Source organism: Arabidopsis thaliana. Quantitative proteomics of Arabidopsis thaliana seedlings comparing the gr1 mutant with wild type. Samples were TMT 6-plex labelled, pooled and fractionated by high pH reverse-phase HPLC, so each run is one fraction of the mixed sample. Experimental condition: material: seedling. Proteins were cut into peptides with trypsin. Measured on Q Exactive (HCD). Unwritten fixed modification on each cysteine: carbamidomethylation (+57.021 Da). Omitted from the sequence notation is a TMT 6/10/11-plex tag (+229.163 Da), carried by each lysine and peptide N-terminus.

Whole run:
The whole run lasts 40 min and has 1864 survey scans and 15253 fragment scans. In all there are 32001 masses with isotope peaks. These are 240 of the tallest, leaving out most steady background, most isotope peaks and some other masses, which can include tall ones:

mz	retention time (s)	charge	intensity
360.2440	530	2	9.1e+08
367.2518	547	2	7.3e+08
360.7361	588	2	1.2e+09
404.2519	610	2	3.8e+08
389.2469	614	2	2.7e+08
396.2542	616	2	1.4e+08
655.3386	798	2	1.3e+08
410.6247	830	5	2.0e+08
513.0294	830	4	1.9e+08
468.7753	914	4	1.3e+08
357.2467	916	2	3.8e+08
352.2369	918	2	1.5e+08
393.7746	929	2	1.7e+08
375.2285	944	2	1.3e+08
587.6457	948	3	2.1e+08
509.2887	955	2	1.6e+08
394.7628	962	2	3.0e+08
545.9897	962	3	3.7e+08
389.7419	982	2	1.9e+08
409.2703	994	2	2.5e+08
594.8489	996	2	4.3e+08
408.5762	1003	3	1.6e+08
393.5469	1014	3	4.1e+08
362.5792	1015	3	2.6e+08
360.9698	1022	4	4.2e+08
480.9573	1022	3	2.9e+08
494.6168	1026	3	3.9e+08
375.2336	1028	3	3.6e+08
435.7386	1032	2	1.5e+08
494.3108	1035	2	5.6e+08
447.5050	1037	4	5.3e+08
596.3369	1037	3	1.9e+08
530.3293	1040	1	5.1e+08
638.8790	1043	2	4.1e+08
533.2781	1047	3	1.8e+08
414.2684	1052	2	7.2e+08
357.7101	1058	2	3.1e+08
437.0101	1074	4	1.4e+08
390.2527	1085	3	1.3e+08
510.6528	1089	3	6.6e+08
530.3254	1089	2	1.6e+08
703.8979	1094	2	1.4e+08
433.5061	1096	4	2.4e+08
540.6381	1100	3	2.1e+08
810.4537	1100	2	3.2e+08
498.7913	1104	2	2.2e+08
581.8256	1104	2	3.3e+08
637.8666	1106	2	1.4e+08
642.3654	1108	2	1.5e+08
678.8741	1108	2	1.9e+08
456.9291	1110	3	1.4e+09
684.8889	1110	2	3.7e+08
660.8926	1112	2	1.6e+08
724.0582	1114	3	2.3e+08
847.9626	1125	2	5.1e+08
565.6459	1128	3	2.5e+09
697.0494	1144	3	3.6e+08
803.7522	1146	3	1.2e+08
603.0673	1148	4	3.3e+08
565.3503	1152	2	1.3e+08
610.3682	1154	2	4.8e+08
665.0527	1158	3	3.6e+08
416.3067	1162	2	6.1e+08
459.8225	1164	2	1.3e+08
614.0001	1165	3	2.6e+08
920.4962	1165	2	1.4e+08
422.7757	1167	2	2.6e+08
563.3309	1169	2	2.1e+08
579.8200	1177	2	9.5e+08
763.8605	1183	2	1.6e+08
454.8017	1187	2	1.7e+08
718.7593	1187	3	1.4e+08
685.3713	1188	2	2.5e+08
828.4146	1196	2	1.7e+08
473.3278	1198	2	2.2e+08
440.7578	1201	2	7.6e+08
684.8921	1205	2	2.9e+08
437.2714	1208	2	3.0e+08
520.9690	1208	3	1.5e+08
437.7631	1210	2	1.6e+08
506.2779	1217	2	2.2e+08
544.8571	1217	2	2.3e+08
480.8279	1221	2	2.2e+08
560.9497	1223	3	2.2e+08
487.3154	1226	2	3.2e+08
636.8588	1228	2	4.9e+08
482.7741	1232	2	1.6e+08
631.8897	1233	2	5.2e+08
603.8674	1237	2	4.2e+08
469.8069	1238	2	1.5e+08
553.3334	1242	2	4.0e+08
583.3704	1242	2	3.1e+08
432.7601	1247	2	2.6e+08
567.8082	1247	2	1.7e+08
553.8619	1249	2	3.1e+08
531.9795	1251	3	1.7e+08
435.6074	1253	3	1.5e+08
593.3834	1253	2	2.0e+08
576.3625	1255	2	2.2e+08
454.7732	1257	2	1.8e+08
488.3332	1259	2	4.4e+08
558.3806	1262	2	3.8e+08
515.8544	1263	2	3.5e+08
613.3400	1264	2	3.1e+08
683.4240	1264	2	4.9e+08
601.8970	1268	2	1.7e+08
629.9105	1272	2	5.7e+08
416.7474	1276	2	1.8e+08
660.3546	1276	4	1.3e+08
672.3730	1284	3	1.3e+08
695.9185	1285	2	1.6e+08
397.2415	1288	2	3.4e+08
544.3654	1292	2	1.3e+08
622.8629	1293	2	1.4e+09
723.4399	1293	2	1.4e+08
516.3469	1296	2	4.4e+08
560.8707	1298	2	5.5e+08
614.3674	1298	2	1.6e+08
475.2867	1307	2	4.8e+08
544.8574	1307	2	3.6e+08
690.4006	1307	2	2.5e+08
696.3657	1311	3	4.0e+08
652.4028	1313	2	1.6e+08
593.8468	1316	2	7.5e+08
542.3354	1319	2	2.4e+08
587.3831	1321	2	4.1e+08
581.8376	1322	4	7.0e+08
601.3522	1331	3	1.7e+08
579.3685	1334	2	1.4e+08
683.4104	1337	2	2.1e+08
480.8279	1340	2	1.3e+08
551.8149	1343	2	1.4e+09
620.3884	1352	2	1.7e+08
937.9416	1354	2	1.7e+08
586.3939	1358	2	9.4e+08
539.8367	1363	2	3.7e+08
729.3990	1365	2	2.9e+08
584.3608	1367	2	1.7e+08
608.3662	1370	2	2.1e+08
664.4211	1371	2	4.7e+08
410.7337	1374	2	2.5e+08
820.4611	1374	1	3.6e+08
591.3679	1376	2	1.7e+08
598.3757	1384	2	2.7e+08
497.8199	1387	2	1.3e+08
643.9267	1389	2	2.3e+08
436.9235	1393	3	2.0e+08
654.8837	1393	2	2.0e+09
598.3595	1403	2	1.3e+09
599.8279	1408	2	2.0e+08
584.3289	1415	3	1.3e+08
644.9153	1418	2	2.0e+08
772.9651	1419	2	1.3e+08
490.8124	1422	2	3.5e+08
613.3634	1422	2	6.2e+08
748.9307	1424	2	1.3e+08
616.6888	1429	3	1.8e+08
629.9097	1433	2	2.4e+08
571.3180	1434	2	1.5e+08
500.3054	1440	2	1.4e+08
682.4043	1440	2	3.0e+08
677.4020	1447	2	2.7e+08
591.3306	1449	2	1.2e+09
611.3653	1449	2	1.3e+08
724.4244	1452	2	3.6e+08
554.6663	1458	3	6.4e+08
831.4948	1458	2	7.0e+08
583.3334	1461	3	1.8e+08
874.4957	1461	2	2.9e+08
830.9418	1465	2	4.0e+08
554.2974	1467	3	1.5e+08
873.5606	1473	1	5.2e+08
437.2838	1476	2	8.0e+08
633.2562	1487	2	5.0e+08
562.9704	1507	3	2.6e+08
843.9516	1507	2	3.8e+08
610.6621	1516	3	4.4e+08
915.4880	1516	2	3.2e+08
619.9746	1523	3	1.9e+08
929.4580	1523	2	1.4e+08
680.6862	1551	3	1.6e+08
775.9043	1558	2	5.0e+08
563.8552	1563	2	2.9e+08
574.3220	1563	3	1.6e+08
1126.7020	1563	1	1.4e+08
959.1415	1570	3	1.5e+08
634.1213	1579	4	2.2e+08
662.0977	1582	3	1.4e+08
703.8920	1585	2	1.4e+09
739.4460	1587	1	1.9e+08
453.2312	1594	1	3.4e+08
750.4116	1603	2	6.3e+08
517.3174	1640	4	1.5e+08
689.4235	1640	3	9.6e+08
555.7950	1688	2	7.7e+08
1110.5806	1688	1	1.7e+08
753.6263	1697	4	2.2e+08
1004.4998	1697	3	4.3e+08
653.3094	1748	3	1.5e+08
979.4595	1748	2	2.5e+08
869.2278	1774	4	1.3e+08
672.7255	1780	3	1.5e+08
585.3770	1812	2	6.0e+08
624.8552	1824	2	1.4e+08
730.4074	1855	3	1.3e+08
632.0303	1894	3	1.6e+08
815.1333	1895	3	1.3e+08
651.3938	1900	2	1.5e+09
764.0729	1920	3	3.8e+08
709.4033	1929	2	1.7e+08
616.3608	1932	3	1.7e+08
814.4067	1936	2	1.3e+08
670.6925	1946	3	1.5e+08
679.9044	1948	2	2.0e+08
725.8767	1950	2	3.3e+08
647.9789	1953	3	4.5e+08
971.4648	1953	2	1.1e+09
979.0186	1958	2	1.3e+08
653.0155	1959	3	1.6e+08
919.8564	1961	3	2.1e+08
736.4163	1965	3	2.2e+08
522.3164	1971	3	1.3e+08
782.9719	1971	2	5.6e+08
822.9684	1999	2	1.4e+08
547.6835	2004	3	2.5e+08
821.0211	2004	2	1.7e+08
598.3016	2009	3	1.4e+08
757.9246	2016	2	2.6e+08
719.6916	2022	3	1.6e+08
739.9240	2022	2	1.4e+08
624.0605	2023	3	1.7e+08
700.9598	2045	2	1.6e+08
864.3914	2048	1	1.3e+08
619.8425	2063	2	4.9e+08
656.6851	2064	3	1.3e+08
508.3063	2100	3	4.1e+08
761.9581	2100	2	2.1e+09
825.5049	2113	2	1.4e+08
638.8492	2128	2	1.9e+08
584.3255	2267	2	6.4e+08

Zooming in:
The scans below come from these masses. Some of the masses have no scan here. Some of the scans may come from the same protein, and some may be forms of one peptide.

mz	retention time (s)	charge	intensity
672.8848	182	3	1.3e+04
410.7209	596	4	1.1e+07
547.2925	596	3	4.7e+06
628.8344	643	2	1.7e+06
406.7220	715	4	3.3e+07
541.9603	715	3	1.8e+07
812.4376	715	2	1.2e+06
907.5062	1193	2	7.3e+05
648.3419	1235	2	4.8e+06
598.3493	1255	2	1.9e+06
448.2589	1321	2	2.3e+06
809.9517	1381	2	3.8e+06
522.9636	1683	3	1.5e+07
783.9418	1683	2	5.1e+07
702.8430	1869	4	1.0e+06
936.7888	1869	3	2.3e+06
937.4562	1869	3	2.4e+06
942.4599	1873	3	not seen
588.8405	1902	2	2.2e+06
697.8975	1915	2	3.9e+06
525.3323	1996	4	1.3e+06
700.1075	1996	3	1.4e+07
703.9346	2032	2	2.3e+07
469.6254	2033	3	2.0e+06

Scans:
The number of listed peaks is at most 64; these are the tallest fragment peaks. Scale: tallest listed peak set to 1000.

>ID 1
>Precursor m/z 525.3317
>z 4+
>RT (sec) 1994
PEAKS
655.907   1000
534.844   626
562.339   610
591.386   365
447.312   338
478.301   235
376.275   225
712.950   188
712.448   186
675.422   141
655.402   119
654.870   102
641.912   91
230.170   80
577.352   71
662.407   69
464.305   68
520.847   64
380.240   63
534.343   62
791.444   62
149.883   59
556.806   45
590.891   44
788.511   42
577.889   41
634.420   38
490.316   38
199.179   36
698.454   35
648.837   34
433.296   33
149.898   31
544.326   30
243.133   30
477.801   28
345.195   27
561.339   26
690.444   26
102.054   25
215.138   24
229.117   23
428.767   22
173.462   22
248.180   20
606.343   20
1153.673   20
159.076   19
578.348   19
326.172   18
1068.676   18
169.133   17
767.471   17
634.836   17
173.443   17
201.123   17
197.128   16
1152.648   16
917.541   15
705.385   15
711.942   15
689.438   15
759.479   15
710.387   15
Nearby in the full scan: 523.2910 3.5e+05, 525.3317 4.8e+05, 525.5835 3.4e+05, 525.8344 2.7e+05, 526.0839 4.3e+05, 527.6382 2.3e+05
Peak annotations: y_1 +K = 376.275, y_2 +A = 447.312, y_3 +D = 562.339, y_4 +I = 675.422, y_5 +L = 788.511, y_6 +E = 917.541, b_1 +D = 345.195, b_3 +GK = 759.479, b_3 2+ = 380.240, b_4 2+ +P = 428.767, b_5 2+ +V = 478.301, b_6 +L = 1068.676, b_6 2+ = 534.844, b_7 2+ +I = 591.386, b_8 2+ +E = 655.907, b_9 2+ +L = 712.448, y_3-H2O = 544.326, int. PV-CO = 169.133, int. PV = 197.128, int. ID-CO = 201.123, int. IE-CO = 215.138, int. ID = 229.117, int. IE = 243.133, Imm-E = 102.054, tag ion = 230.170, b_9 2+ 13C = 712.950
Potential peptides:
1. DGKPVLIELIDAK | very strong

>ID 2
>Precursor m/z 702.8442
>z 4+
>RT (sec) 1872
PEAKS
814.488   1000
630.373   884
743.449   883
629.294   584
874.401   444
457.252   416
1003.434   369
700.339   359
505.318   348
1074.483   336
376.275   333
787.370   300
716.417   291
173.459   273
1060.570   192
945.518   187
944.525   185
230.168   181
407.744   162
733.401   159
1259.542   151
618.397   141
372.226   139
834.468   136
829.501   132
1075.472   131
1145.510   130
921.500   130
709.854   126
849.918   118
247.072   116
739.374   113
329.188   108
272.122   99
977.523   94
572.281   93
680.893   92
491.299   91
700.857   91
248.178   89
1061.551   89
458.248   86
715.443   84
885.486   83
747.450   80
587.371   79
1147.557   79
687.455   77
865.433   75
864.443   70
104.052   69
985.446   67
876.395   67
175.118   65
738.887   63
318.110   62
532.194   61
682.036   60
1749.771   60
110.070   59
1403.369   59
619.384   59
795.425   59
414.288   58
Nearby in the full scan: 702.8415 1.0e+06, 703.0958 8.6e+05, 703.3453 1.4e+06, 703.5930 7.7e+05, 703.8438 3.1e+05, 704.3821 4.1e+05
Peak annotations: y_1 +R = 175.118, y_3 +GP = 329.188, y_5 +GA = 457.252, y_6 +D = 572.281, y_7 +G = 629.294, y_8 +A = 700.339, y_9 +S = 787.370, y_10 +S = 874.401, y_11 +E = 1003.434, y_12 +A = 1074.483, y_13 +A = 1145.510, y_14 +N = 1259.542, b_2 +AL = 414.288, b_4 +SE = 630.373, b_5 +L = 743.449, b_6 +A = 814.488, b_7 +M = 945.518, b_8 +D = 1060.570, y_11-H2O = 985.446, int. MD = 247.072, int. AAE = 272.122, int. AMD = 318.110, Imm-M = 104.052, tag ion = 230.168
Potential peptides:
1. ALSELAMDSSTTLNAAESSAGDGAGPR | very strong

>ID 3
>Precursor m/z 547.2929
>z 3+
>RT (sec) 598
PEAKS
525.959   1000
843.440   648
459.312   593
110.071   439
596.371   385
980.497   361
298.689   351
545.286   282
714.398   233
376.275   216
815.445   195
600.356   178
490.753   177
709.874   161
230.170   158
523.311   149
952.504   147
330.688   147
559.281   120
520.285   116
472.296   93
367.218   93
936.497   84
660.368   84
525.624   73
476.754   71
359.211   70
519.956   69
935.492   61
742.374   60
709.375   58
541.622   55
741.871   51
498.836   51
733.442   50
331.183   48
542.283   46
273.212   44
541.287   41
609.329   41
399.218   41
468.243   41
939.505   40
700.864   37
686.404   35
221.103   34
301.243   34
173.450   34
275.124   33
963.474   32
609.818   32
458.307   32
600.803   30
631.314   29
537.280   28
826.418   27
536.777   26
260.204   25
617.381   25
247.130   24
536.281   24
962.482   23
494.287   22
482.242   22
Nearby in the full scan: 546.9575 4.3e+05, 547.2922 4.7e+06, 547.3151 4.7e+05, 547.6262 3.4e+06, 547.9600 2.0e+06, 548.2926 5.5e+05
Peak annotations: y_1 +K = 376.275, y_2 +M[Oxidation] = 523.311, y_3 +H = 660.368, y_3 2+ = 330.688, y_4 2+ +H = 399.218, b_1 +E = 359.211, b_2 +L = 472.296, b_3 +Q = 600.356, b_4 +N = 714.398, b_5 +E = 843.440, b_6 +H = 980.497, b_6 2+ = 490.753, b_7 2+ +H = 559.281, y_2-CH4SO = 459.312, y_3-CH4SO = 596.371, y_3-CH4SO 2+ = 298.689, y_4-CH4SO 2+ = 367.218, b_5-NH3 = 826.418, b_6-H2O = 962.482, b_6-NH3 = 963.474, b_6-NH3 2+ = 482.242, a_4 = 686.404, a_5 = 815.445, a_6 = 952.504, prec-CH4SO 3+ = 525.959, prec-H2O 3+ = 541.287, prec-NH3 3+ = 541.622, Imm-H = 110.071, tag ion = 230.170
Potential peptides:
1. ELQNEHHM[Oxidation]K | very strong

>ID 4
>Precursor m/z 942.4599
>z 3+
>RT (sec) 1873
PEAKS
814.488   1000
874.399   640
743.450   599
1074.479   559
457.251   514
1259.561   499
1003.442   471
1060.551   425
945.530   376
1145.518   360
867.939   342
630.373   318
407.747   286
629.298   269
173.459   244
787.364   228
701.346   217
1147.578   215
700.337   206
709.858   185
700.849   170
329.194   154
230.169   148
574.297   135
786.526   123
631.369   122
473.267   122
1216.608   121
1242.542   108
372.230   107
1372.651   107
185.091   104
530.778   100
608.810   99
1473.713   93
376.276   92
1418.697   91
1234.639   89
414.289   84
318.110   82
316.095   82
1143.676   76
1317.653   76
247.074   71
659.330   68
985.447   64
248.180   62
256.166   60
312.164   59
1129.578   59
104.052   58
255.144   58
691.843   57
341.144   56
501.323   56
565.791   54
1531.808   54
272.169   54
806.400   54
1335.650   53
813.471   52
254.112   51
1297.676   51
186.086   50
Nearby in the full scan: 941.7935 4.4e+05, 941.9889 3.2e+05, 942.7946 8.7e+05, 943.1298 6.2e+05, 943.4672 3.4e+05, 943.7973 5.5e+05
Peak annotations: y_2 +PR = 272.169, y_3 +G = 329.194, y_5 +GA = 457.251, y_7 +GD = 629.298, y_8 +A = 700.337, y_9 +S = 787.364, y_10 +S = 874.399, y_11 +E = 1003.442, y_12 +A = 1074.479, y_13 +A = 1145.518, y_14 +N = 1259.561, y_15 +L = 1372.651, b_2 +AL = 414.289, b_3 +S = 501.323, b_4 +E = 630.373, b_5 +L = 743.450, b_6 +A = 814.488, y_2-NH3 = 255.144, y_3-NH3 = 312.164, y_11-H2O = 985.447, y_14-NH3 = 1242.542, int. NA = 186.086, Imm-M = 104.052, tag ion = 230.169, y_8 13C = 701.346
Potential peptides:
1. ALSELAM[Oxidation]DSSTTLNAAESSAGDGAGPR as its M+1 isotope | strong

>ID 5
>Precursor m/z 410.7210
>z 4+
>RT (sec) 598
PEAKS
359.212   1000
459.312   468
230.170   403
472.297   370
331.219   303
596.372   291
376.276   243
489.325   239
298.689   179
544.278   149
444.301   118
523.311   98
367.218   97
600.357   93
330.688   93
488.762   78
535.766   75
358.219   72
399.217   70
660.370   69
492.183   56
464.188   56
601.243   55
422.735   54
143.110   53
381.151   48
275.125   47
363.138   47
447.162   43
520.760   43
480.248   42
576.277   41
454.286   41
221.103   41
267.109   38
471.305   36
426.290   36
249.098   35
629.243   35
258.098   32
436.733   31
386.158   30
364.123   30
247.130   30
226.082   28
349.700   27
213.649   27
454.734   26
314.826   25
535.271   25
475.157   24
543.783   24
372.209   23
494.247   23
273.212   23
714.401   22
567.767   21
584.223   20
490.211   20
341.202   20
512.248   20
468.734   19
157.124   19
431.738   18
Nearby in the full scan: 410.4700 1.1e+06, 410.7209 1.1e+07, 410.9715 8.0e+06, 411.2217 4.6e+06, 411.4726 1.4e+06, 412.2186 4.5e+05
Same neutral mass as scan 3, at another charge and at about the same time. Recurring here: that scan's b_2, b_3, b_4, y_1, y_2, y_3, y_3 2+ and y_4 2+.
Peak annotations: y_1 +K = 376.276, y_2 +M[Oxidation] = 523.311, y_3 +H = 660.370, y_3 2+ = 330.688, y_4 2+ +H = 399.217, y_6 2+ +NE = 520.760, b_1 +E = 359.212, b_2 +L = 472.297, b_3 +Q = 600.357, b_4 +N = 714.401, y_2-CH4SO = 459.312, y_3-CH4SO = 596.372, y_3-CH4SO 2+ = 298.689, y_4-CH4SO 2+ = 367.218, y_5-H2O 2+ = 454.734, y_6-CH4SO 2+ = 488.762, y_6-NH3 2+ = 512.248, y_7-NH3 2+ = 576.277, b_2-H2O = 454.286, a_1 = 331.219, a_2 = 444.301, int. HH-CO = 247.130, int. EH-H2O = 249.098, int. EH = 267.109, int. HH = 275.125, int. NEH = 381.151, tag ion = 230.170
Potential peptides:
1. ELQNEHHM[Oxidation]K | very strong

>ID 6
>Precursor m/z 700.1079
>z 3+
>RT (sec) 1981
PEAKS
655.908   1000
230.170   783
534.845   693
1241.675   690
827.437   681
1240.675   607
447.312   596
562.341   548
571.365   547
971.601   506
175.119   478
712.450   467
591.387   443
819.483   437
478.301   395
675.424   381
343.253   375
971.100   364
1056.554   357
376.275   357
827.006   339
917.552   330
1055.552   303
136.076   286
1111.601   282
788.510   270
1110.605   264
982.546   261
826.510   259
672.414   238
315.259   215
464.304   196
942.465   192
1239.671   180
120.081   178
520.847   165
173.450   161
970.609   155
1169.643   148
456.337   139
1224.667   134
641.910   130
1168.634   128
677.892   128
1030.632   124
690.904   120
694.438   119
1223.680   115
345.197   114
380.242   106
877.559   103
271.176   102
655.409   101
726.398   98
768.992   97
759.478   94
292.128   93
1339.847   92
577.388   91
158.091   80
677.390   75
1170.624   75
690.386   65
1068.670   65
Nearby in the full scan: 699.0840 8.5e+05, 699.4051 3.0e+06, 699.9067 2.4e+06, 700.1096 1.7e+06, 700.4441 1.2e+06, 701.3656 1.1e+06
Same neutral mass as scan 1, in a different charge state and at about the same time. Recurring here: that scan's b_8 2+, b_9 2+, y_1, y_2, y_3, y_4, y_5 and y_6.
Peak annotations: y_1 +K = 376.275, y_2 +A = 447.312, y_3 +D = 562.341, y_4 +I = 675.424, y_5 +L = 788.510, y_6 +E = 917.552, y_7 +I = 1030.632, y_10 +PVL = 1339.847, y_12 2+ +GK = 877.559, b_1 +D = 345.197, b_3 +GK = 759.478, b_3 2+ = 380.242, b_5 2+ +PV = 478.301, b_6 +L = 1068.670, b_6 2+ = 534.845, b_7 2+ +I = 591.387, b_8 2+ +E = 655.908, b_9 2+ +L = 712.450, b_10 2+ +I = 768.992, b_11 2+ +D = 826.510, prec-NH3 3+ = 694.438, tag ion = 230.170, b_11 2+ 13C = 827.006
Potential peptides:
1. DGKPVLIELIDAK | very strong

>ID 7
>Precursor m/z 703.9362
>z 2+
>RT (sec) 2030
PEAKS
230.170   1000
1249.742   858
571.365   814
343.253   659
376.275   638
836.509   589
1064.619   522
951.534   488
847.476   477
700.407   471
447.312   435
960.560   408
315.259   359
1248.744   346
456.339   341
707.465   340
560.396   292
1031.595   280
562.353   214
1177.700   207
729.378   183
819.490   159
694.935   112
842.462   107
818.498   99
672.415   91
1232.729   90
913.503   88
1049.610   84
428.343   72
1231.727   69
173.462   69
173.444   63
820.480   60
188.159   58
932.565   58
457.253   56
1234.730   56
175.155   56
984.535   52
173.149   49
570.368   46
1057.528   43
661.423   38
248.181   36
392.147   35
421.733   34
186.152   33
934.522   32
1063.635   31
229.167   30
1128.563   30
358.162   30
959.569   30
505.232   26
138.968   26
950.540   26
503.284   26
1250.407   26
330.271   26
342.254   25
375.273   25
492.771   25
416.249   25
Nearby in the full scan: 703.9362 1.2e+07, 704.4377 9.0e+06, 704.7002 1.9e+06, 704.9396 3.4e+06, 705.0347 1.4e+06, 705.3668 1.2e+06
Peak annotations: y_1 +K = 376.275, y_2 +A = 447.312, y_3 +L = 560.396, y_4 +F = 707.465, y_5 +E = 836.509, y_6 +D = 951.534, y_7 +I = 1064.619, b_1 +L = 343.253, b_2 +I = 456.339, b_3 +D = 571.365, b_4 +E = 700.407, b_5 +F = 847.476, b_6 +L = 960.560, b_7 +A = 1031.595, y_5-H2O = 818.498, a_1 = 315.259, a_2 = 428.343, a_4 = 672.415, a_6 = 932.565, prec-H2O 2+ = 694.935, int. IDE = 358.162, int. DEF = 392.147, int. IDEF = 505.232, tag ion = 230.170
Potential peptides:
1. LIDEFLAK | very strong

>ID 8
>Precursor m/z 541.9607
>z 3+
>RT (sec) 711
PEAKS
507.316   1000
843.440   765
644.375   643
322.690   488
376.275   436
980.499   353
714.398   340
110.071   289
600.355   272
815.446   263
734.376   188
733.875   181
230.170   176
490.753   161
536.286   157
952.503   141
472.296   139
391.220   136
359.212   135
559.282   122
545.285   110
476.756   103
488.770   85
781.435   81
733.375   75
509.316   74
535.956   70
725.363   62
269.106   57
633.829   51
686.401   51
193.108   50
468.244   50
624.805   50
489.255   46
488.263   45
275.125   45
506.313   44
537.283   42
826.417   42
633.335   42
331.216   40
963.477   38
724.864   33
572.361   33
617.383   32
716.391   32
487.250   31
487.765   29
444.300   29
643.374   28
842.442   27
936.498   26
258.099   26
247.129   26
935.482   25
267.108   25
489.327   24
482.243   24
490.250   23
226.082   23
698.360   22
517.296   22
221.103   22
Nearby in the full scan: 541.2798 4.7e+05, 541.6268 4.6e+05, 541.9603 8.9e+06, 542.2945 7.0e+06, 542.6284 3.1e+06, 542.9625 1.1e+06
Compared with scan 5, this peptide measures about 15.99 Da lighter. The peaks in common include that scan's b_1, b_2, b_3, b_4 and y_1. Moved by the same mass, divided by the ion's charge: scan 5's y_2 to 507.316, y_3 to 644.375, y_3 2+ to 322.690, y_4 2+ to 391.220.
Peak annotations: y_1 +K = 376.275, y_2 +M = 507.316, y_3 +H = 644.375, y_3 2+ = 322.690, y_4 +H = 781.435, y_4 2+ = 391.220, y_8 2+ = 633.335, b_1 +E = 359.212, b_2 +L = 472.296, b_3 +Q = 600.355, b_4 +N = 714.398, b_5 +E = 843.440, b_6 +H = 980.499, b_6 2+ = 490.753, b_7 2+ +H = 559.282, b_8 2+ +M = 624.805, b_5-NH3 = 826.417, b_6-NH3 = 963.477, b_6-NH3 2+ = 482.243, a_1 = 331.216, a_2 = 444.300, a_3 = 572.361, a_4 = 686.401, a_5 = 815.446, a_6 = 952.503, prec-H2O 3+ = 535.956, prec-NH3 3+ = 536.286, int. HH-CO = 247.129, int. EH = 267.108, int. HM = 269.106, int. HH = 275.125, Imm-H = 110.071, tag ion = 230.170
Potential peptides:
1. ELQNEHHMK | very strong

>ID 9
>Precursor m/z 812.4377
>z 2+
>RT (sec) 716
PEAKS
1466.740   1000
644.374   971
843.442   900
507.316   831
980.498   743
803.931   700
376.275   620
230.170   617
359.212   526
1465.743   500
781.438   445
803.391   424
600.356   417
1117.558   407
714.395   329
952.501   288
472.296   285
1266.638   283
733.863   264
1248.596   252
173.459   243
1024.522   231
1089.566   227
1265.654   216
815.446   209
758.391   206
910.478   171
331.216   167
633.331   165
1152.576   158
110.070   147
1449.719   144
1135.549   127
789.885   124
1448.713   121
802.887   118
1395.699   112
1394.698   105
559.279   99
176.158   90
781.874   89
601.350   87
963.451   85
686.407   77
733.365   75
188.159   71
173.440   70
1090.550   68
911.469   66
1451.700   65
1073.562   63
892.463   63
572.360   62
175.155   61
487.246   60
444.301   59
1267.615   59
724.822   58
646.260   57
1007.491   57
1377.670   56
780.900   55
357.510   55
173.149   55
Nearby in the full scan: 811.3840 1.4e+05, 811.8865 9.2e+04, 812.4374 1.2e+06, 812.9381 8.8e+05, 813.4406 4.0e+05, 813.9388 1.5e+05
The same neutral mass as scan 8, in a different charge state and at about the same time. The peaks in common include scan 8's b_5, b_6, b_7 2+, y_1, y_2, y_3, y_4 and y_8 2+.
Peak annotations: y_1 +K = 376.275, y_2 +M = 507.316, y_3 +H = 644.374, y_4 +H = 781.438, y_5 +E = 910.478, y_6 +N = 1024.522, y_7 +Q = 1152.576, y_8 +L = 1265.654, y_8 2+ = 633.331, b_1 +E = 359.212, b_2 +L = 472.296, b_3 +Q = 600.356, b_4 +N = 714.395, b_5 +E = 843.442, b_6 +H = 980.498, b_7 +H = 1117.558, b_7 2+ = 559.279, b_8 +M = 1248.596, y_5-H2O = 892.463, y_6-NH3 = 1007.491, y_7-NH3 = 1135.549, a_1 = 331.216, a_2 = 444.301, a_3 = 572.360, a_4 = 686.407, a_5 = 815.446, a_6 = 952.501, a_7 = 1089.566, prec-NH3 2+ = 803.931, Imm-H = 110.070, tag ion = 230.170
Potential peptides:
1. ELQNEHHMK | very strong

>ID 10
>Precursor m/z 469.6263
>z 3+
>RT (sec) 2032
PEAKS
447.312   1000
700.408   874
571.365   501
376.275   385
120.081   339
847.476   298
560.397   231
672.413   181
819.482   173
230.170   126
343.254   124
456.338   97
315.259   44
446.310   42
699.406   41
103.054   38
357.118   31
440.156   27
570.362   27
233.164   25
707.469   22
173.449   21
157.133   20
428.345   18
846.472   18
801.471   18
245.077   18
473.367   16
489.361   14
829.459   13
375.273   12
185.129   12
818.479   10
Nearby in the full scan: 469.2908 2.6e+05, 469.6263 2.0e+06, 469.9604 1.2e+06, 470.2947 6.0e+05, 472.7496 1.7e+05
The same neutral mass as scan 7, at another charge and at about the same time. The peaks in common include scan 7's b_2, b_3, b_4, b_5, y_1, y_2, y_3 and y_4.
Peak annotations: y_1 +K = 376.275, y_2 +A = 447.312, y_3 +L = 560.397, y_4 +F = 707.469, b_1 +L = 343.254, b_2 +I = 456.338, b_3 +D = 571.365, b_4 +E = 700.408, b_5 +F = 847.476, y_5-NH3 = 819.482, b_5-H2O = 829.459, a_1 = 315.259, a_2 = 428.345, a_4 = 672.413, int. LA-CO = 157.133, int. LA = 185.129, int. DE = 245.077, Imm-F = 120.081, tag ion = 230.170
Potential peptides:
1. LIDEFLAK | very strong

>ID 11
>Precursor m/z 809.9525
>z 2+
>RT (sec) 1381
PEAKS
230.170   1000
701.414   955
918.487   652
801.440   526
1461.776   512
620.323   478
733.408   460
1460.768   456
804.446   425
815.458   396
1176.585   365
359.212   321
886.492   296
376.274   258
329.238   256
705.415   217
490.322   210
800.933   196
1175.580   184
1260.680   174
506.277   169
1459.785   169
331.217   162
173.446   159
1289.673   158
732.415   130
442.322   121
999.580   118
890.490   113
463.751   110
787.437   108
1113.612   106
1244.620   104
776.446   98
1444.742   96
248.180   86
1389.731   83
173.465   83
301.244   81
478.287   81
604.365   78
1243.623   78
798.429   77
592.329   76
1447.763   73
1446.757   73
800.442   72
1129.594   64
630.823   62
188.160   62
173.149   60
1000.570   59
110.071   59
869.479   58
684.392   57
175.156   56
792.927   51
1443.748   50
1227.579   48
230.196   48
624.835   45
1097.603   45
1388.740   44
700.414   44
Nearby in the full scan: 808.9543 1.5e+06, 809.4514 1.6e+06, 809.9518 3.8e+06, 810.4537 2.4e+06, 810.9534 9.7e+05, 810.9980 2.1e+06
Peak annotations: y_1 +K = 376.274, y_2 +N = 490.322, y_3 +N = 604.365, y_4 +P = 701.414, y_5 +N = 815.458, y_6 +A = 886.492, y_7 +L = 999.580, y_8 +N = 1113.612, y_9 +F = 1260.680, b_1 +E = 359.212, b_2 +F = 506.277, b_3 +N = 620.323, b_4 +L = 733.408, b_5 +A = 804.446, b_6 +N = 918.487, b_8 +PN = 1129.594, b_9 +N = 1243.623, y_4-NH3 = 684.392, y_5-NH3 = 798.429, y_6-NH3 = 869.479, a_1 = 331.217, a_2 = 478.287, a_3 = 592.329, a_4 = 705.415, a_5 = 776.446, a_6 = 890.490, prec-NH3 2+ = 801.440, tag ion = 230.170, b_9 13C = 1244.620
Potential peptides:
1. EFNLANPNNK | very strong

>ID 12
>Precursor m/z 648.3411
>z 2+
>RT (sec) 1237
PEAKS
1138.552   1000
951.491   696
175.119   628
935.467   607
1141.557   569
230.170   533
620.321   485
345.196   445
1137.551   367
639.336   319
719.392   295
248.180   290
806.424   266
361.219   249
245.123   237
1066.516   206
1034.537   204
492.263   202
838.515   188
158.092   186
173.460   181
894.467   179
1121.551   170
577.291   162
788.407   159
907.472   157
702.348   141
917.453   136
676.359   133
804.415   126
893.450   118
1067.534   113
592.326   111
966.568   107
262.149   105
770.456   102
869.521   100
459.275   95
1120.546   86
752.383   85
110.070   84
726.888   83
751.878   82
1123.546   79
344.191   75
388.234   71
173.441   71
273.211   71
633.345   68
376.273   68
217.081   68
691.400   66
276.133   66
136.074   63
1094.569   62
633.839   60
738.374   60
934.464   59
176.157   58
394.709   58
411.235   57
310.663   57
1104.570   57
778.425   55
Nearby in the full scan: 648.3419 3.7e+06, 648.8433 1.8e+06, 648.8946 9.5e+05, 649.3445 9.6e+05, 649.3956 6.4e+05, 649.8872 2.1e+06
Peak annotations: y_1 +R = 175.119, y_2 +S = 262.149, y_3 +V = 361.219, y_5 +SE = 577.291, y_6 +V = 676.359, y_7 +Q = 804.415, y_8 +F = 951.491, b_1 +D = 345.196, b_2 +F = 492.263, b_3 +Q = 620.321, b_4 +V = 719.392, b_5 +S = 806.424, b_6 +E = 935.467, b_7 +V = 1034.537, b_8 +S = 1121.551, y_1-NH3 = 158.092, y_2-NH3 = 245.123, y_3-NH3 = 344.191, y_8-NH3 = 934.464, b_5-H2O = 788.407, b_6-H2O = 917.453, a_3 = 592.326, a_4 = 691.400, a_5 = 778.425, a_6 = 907.472, prec-H2O 2+ = 639.336, int. SE = 217.081, int. FQ = 276.133, tag ion = 230.170
Potential peptides:
1. DFQVSEVSR | very strong

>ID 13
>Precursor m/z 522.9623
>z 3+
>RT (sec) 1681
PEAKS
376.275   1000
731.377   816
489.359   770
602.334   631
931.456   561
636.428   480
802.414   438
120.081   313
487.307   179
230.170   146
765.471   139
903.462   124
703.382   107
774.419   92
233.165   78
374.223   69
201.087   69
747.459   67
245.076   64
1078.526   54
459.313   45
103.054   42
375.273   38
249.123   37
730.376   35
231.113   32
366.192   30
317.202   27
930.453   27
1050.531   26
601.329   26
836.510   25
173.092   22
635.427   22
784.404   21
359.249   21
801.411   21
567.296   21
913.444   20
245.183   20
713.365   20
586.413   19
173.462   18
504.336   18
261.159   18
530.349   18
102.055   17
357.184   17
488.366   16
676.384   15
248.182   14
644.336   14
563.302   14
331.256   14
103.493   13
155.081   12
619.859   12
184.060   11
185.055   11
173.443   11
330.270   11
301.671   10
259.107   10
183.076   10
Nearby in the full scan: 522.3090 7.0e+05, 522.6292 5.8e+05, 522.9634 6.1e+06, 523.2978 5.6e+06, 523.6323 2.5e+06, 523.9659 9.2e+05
Peak annotations: y_1 +K = 376.275, y_2 +L = 489.359, y_2 2+ = 245.183, y_3 +F = 636.428, y_4 +E = 765.471, y_5 +A = 836.510, b_1 +S = 317.202, b_2 +G = 374.223, b_3 +L = 487.307, b_4 +D = 602.334, b_5 +E = 731.377, b_6 +A = 802.414, b_7 +E = 931.456, b_8 +F = 1078.526, y_1-NH3 = 359.249, y_4-H2O = 747.459, b_5-H2O = 713.365, b_6-H2O = 784.404, b_7-H2O = 913.444, a_3 = 459.313, a_5 = 703.382, a_6 = 774.419, a_7 = 903.462, a_8 = 1050.531, int. EA-CO = 173.092, int. EA-H2O = 183.076, int. EA = 201.087, int. FL-CO = 233.165, int. DE = 245.076, int. FL = 261.159, Imm-E = 102.055, Imm-F = 120.081, tag ion = 230.170
Potential peptides:
1. SGLDEAEFLK | very strong

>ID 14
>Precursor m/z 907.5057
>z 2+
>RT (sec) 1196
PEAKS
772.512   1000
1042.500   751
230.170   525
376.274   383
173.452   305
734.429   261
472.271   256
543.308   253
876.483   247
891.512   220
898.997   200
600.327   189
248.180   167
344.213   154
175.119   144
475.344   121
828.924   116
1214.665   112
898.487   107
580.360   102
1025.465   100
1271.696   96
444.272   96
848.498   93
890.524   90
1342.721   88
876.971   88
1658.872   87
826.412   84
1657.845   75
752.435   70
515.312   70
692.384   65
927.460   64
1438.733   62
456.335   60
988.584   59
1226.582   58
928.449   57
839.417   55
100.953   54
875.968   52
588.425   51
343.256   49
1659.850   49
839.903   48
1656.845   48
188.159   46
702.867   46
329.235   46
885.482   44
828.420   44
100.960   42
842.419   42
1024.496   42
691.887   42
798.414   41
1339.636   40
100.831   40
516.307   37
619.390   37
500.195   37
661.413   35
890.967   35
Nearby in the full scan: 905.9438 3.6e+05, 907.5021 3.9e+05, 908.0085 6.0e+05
Peak annotations: y_1 +K = 376.274, y_2 +V = 475.344, y_3 +L = 588.425, y_5 +PS = 772.512, y_6 2+ +D = 444.272, y_7 +T = 988.584, y_9 +PE = 1214.665, y_10 +G = 1271.696, y_11 +A = 1342.721, b_1 +N = 344.213, b_2 +Q = 472.271, b_3 +A = 543.308, b_4 +G = 600.327, b_6 +PE = 826.412, b_7 +T = 927.460, b_8 +D = 1042.500, b_10 +PS = 1226.582, b_12 +LV = 1438.733, b_8-H2O = 1024.496, b_8-NH3 = 1025.465, a_3 = 515.312, prec-H2O 2+ = 898.487, prec-NH3 2+ = 898.997, tag ion = 230.170
Potential peptides:
1. NQAGPETDPSLVK | very strong

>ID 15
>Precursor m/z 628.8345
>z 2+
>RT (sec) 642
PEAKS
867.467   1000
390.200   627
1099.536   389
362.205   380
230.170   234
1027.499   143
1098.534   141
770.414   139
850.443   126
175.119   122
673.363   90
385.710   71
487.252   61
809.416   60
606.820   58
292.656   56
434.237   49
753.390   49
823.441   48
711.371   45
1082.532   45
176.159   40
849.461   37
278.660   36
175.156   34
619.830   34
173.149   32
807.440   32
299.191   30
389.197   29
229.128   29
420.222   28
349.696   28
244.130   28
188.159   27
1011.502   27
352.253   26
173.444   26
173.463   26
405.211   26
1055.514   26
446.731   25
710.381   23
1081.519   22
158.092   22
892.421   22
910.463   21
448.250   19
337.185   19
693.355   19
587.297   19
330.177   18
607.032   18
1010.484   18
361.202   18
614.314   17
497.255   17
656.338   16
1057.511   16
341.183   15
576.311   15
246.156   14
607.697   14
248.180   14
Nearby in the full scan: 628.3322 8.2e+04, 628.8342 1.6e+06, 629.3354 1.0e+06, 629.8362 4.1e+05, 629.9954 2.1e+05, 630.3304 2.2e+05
Peak annotations: y_1 +R = 175.119, y_2 +A = 246.156, y_4 +TT = 448.250, y_5 +Q = 576.311, y_6 +P = 673.363, y_6 2+ = 337.185, y_7 +P = 770.414, y_7 2+ = 385.710, y_8 +P = 867.467, y_8 2+ = 434.237, b_1 +C = 390.200, b_2 +P = 487.252, b_5 +PPQ = 809.416, b_6 +T = 910.463, b_7 +T = 1011.502, y_1-NH3 = 158.092, y_2-NH3 = 229.128, y_3-NH3 = 330.177, y_6-NH3 = 656.338, y_7-NH3 = 753.390, y_8-H2O = 849.461, y_8-NH3 = 850.443, a_1 = 362.205, prec-H2O 2+ = 619.830, int. PPPQ = 420.222, tag ion = 230.170
Potential peptides:
1. CPPPQTTAR | very strong

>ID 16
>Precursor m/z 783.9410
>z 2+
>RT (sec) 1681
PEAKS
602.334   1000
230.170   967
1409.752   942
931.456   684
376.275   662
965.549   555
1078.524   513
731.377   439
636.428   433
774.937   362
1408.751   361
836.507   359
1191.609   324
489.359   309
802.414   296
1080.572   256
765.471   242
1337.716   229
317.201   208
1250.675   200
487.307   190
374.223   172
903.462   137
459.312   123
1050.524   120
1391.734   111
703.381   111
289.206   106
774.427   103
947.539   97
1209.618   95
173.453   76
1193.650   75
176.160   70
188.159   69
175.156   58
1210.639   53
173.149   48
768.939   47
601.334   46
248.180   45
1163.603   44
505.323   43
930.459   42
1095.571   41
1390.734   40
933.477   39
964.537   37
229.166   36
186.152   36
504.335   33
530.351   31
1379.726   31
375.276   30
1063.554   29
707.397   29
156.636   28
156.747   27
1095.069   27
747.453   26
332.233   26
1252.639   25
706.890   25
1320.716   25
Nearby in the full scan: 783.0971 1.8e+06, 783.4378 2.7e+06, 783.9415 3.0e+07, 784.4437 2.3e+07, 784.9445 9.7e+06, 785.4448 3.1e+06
Same neutral mass as scan 13, in a different charge state and at about the same time. Shared peaks include scan 13's b_6, b_7, b_8, y_1, y_2, y_3, y_4 and y_5.
Peak annotations: y_1 +K = 376.275, y_2 +L = 489.359, y_3 +F = 636.428, y_4 +E = 765.471, y_5 +A = 836.507, y_6 +E = 965.549, y_7 +D = 1080.572, y_8 +L = 1193.650, y_9 +G = 1250.675, b_1 +S = 317.201, b_2 +G = 374.223, b_3 +L = 487.307, b_4 +D = 602.334, b_5 +E = 731.377, b_6 +A = 802.414, b_7 +E = 931.456, b_8 +F = 1078.524, b_9 +L = 1191.609, y_4-H2O = 747.453, y_6-H2O = 947.539, y_7-NH3 = 1063.554, a_1 = 289.206, a_3 = 459.312, a_5 = 703.381, a_7 = 903.462, a_8 = 1050.524, prec-H2O 2+ = 774.937, tag ion = 230.170
Potential peptides:
1. SGLDEAEFLK | very strong

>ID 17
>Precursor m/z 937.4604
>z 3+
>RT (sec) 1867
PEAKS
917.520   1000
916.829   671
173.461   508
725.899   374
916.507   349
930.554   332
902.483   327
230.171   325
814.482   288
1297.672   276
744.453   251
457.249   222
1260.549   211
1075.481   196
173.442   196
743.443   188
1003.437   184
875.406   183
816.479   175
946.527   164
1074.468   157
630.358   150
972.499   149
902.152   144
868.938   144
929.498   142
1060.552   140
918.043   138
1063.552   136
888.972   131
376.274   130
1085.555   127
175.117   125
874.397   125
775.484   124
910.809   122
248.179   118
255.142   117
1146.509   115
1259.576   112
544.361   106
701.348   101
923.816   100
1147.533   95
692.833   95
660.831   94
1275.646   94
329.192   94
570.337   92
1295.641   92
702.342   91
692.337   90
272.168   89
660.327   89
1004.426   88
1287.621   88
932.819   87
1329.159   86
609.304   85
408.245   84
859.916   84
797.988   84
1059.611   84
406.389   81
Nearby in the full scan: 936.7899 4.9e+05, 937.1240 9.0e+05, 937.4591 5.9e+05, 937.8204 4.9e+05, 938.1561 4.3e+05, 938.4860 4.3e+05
Peak annotations: y_1 +R = 175.117, y_2 +P = 272.168, y_3 +G = 329.192, y_5 +GA = 457.249, y_10 = 874.397, y_11 +E = 1003.437, y_12 +A = 1074.468, y_14 +NA = 1259.576, b_4 = 630.358, b_5 +L = 743.443, b_6 +A = 814.482, b_8 +MD = 1060.552, y_2-NH3 = 255.142, tag ion = 230.171, b_5 13C = 744.453, y_10 13C = 875.406, y_12 13C = 1075.481
Potential peptides:
1. ALSELAMDSSTTLNAAESSAGDGAGPR as its M+2 isotope | strong

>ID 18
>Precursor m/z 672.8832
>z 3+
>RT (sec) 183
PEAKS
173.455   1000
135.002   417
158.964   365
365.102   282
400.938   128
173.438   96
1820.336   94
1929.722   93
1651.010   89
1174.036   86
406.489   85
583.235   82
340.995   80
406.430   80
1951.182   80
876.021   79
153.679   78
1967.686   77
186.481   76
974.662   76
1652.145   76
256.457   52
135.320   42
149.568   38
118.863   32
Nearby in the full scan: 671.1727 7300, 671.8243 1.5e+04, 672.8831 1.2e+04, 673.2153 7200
Peak annotations: no ion series assigned
Potential peptides: not identified

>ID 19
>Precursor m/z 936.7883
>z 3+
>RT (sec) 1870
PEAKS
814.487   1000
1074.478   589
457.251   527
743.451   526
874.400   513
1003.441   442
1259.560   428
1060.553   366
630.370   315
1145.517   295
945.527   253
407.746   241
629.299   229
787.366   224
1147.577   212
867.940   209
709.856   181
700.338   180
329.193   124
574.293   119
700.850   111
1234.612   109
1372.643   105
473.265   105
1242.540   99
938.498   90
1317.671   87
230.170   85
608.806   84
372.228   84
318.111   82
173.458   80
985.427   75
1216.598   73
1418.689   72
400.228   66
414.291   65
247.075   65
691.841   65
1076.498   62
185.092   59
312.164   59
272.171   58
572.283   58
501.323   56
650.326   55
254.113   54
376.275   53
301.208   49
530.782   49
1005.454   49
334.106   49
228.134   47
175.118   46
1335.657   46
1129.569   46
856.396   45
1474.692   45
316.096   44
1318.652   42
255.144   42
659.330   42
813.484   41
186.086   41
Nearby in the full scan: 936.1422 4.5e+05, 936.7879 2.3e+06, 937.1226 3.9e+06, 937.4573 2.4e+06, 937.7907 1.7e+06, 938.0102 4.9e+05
The same neutral mass as scan 2, in a different charge state and at about the same time. Shared peaks include scan 2's y_7, y_8, y_9, y_10, y_11, y_12, y_13 and y_14.
Peak annotations: y_1 +R = 175.118, y_2 +P = 272.171, y_3 +G = 329.193, y_4 +A = 400.228, y_5 +G = 457.251, y_6 +D = 572.283, y_7 +G = 629.299, y_8 +A = 700.338, y_9 +S = 787.366, y_10 +S = 874.400, y_11 +E = 1003.441, y_12 +A = 1074.478, y_13 +A = 1145.517, y_14 +N = 1259.560, y_15 +L = 1372.643, b_1 +A = 301.208, b_2 +L = 414.291, b_3 +S = 501.323, b_4 +E = 630.370, b_5 +L = 743.451, b_6 +A = 814.487, b_7 +M = 945.527, b_8 +D = 1060.553, b_9 +S = 1147.577, b_10 +S = 1234.612, b_11 +T = 1335.657, y_2-NH3 = 255.144, y_3-NH3 = 312.164, y_10-H2O = 856.396, y_11-H2O = 985.427, y_14-NH3 = 1242.540, b_9-H2O = 1129.569, b_10-H2O = 1216.598, b_12-H2O = 1418.689, int. NA = 186.086, int. LN = 228.134, int. MD = 247.075, int. MDS-H2O = 316.096, int. AMD = 318.111, int. MDS = 334.106, tag ion = 230.170
Potential peptides:
1. ALSELAMDSSTTLNAAESSAGDGAGPR | very strong

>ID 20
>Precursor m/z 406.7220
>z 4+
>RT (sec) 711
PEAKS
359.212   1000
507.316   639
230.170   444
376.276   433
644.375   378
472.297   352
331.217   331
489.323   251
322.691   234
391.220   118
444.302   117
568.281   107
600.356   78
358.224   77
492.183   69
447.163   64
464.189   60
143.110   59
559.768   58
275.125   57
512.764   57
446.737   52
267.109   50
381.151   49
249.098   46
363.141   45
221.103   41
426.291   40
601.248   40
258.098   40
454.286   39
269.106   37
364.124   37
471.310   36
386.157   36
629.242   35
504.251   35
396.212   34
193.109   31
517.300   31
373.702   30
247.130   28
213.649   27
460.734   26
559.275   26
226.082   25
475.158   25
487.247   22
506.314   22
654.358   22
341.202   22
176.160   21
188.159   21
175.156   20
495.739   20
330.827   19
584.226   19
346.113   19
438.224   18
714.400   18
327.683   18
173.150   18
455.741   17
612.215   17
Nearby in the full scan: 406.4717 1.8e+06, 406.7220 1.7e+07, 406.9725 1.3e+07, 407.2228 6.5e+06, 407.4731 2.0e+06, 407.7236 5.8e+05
The same neutral mass as scan 8, in a different charge state and at about the same time. Shared peaks include scan 8's b_2, b_3, b_4, y_1, y_2, y_3, y_3 2+ and y_4 2+.
Peak annotations: y_1 +K = 376.276, y_2 +M = 507.316, y_3 +H = 644.375, y_3 2+ = 322.691, y_4 2+ +H = 391.220, y_5 2+ +E = 455.741, y_6 2+ +N = 512.764, b_1 +E = 359.212, b_2 +L = 472.297, b_3 +Q = 600.356, b_4 +N = 714.400, y_5-H2O 2+ = 446.737, y_6-NH3 2+ = 504.251, y_7-NH3 2+ = 568.281, b_2-H2O = 454.286, a_1 = 331.217, a_2 = 444.302, int. HH-CO = 247.130, int. EH-H2O = 249.098, int. EH = 267.109, int. HM = 269.106, int. HH = 275.125, int. NEH-H2O = 363.141, int. NEH = 381.151, tag ion = 230.170
Potential peptides:
1. ELQNEHHMK | very strong

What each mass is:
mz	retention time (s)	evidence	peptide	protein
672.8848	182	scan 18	unassigned	-
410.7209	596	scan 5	ELQNEHHM[Oxidation]K	LPD1 (or a close relative)
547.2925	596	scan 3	ELQNEHHM[Oxidation]K	LPD1 (or a close relative)
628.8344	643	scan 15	CPPPQTTAR	At3g11710
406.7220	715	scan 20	ELQNEHHMK	LPD1 (or a close relative)
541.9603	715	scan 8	ELQNEHHMK	LPD1 (or a close relative)
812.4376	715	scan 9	ELQNEHHMK	LPD1 (or a close relative)
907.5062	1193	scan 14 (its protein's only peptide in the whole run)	NQAGPETDPSLVK	CIP7 (rests on one peptide)
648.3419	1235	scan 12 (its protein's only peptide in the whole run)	DFQVSEVSR	SLD1 (rests on one peptide)
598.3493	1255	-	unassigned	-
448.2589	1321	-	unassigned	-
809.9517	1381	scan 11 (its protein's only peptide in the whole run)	EFNLANPNNK	HMGB4 (rests on one peptide)
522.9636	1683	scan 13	SGLDEAEFLK	At3g11710
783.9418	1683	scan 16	SGLDEAEFLK	At3g11710
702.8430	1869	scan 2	ALSELAMDSSTTLNAAESSAGDGAGPR	At3g11710
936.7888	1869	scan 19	ALSELAMDSSTTLNAAESSAGDGAGPR	At3g11710
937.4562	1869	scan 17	ALSELAMDSSTTLNAAESSAGDGAGPR as its M+2 isotope	At3g11710
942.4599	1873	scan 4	ALSELAM[Oxidation]DSSTTLNAAESSAGDGAGPR as its M+1 isotope	At3g11710
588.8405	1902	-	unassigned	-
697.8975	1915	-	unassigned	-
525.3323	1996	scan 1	DGKPVLIELIDAK	LPD1 (or a close relative)
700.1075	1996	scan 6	DGKPVLIELIDAK	LPD1 (or a close relative)
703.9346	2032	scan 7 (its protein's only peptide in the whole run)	LIDEFLAK	TRAPPC3 (rests on one peptide)
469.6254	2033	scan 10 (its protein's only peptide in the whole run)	LIDEFLAK	TRAPPC3 (rests on one peptide)

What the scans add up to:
- Scans 1, 3, 5, 6, 8, 9 and 20: 2 peptides of Dihydrolipoyl dehydrogenase 1, chloroplastic (LPD1, A8MS68). These scans cover residues 144-152 and 327-339 of its 623 residues. Each could also come from a close relative.
- Scans 2, 4, 13, 15, 16, 17 and 19: 3 peptides of Lysine--tRNA ligase, cytoplasmic (At3g11710, Q9ZPI1). These scans cover residues 11-37, 177-186 and 468-476 of its 626 residues.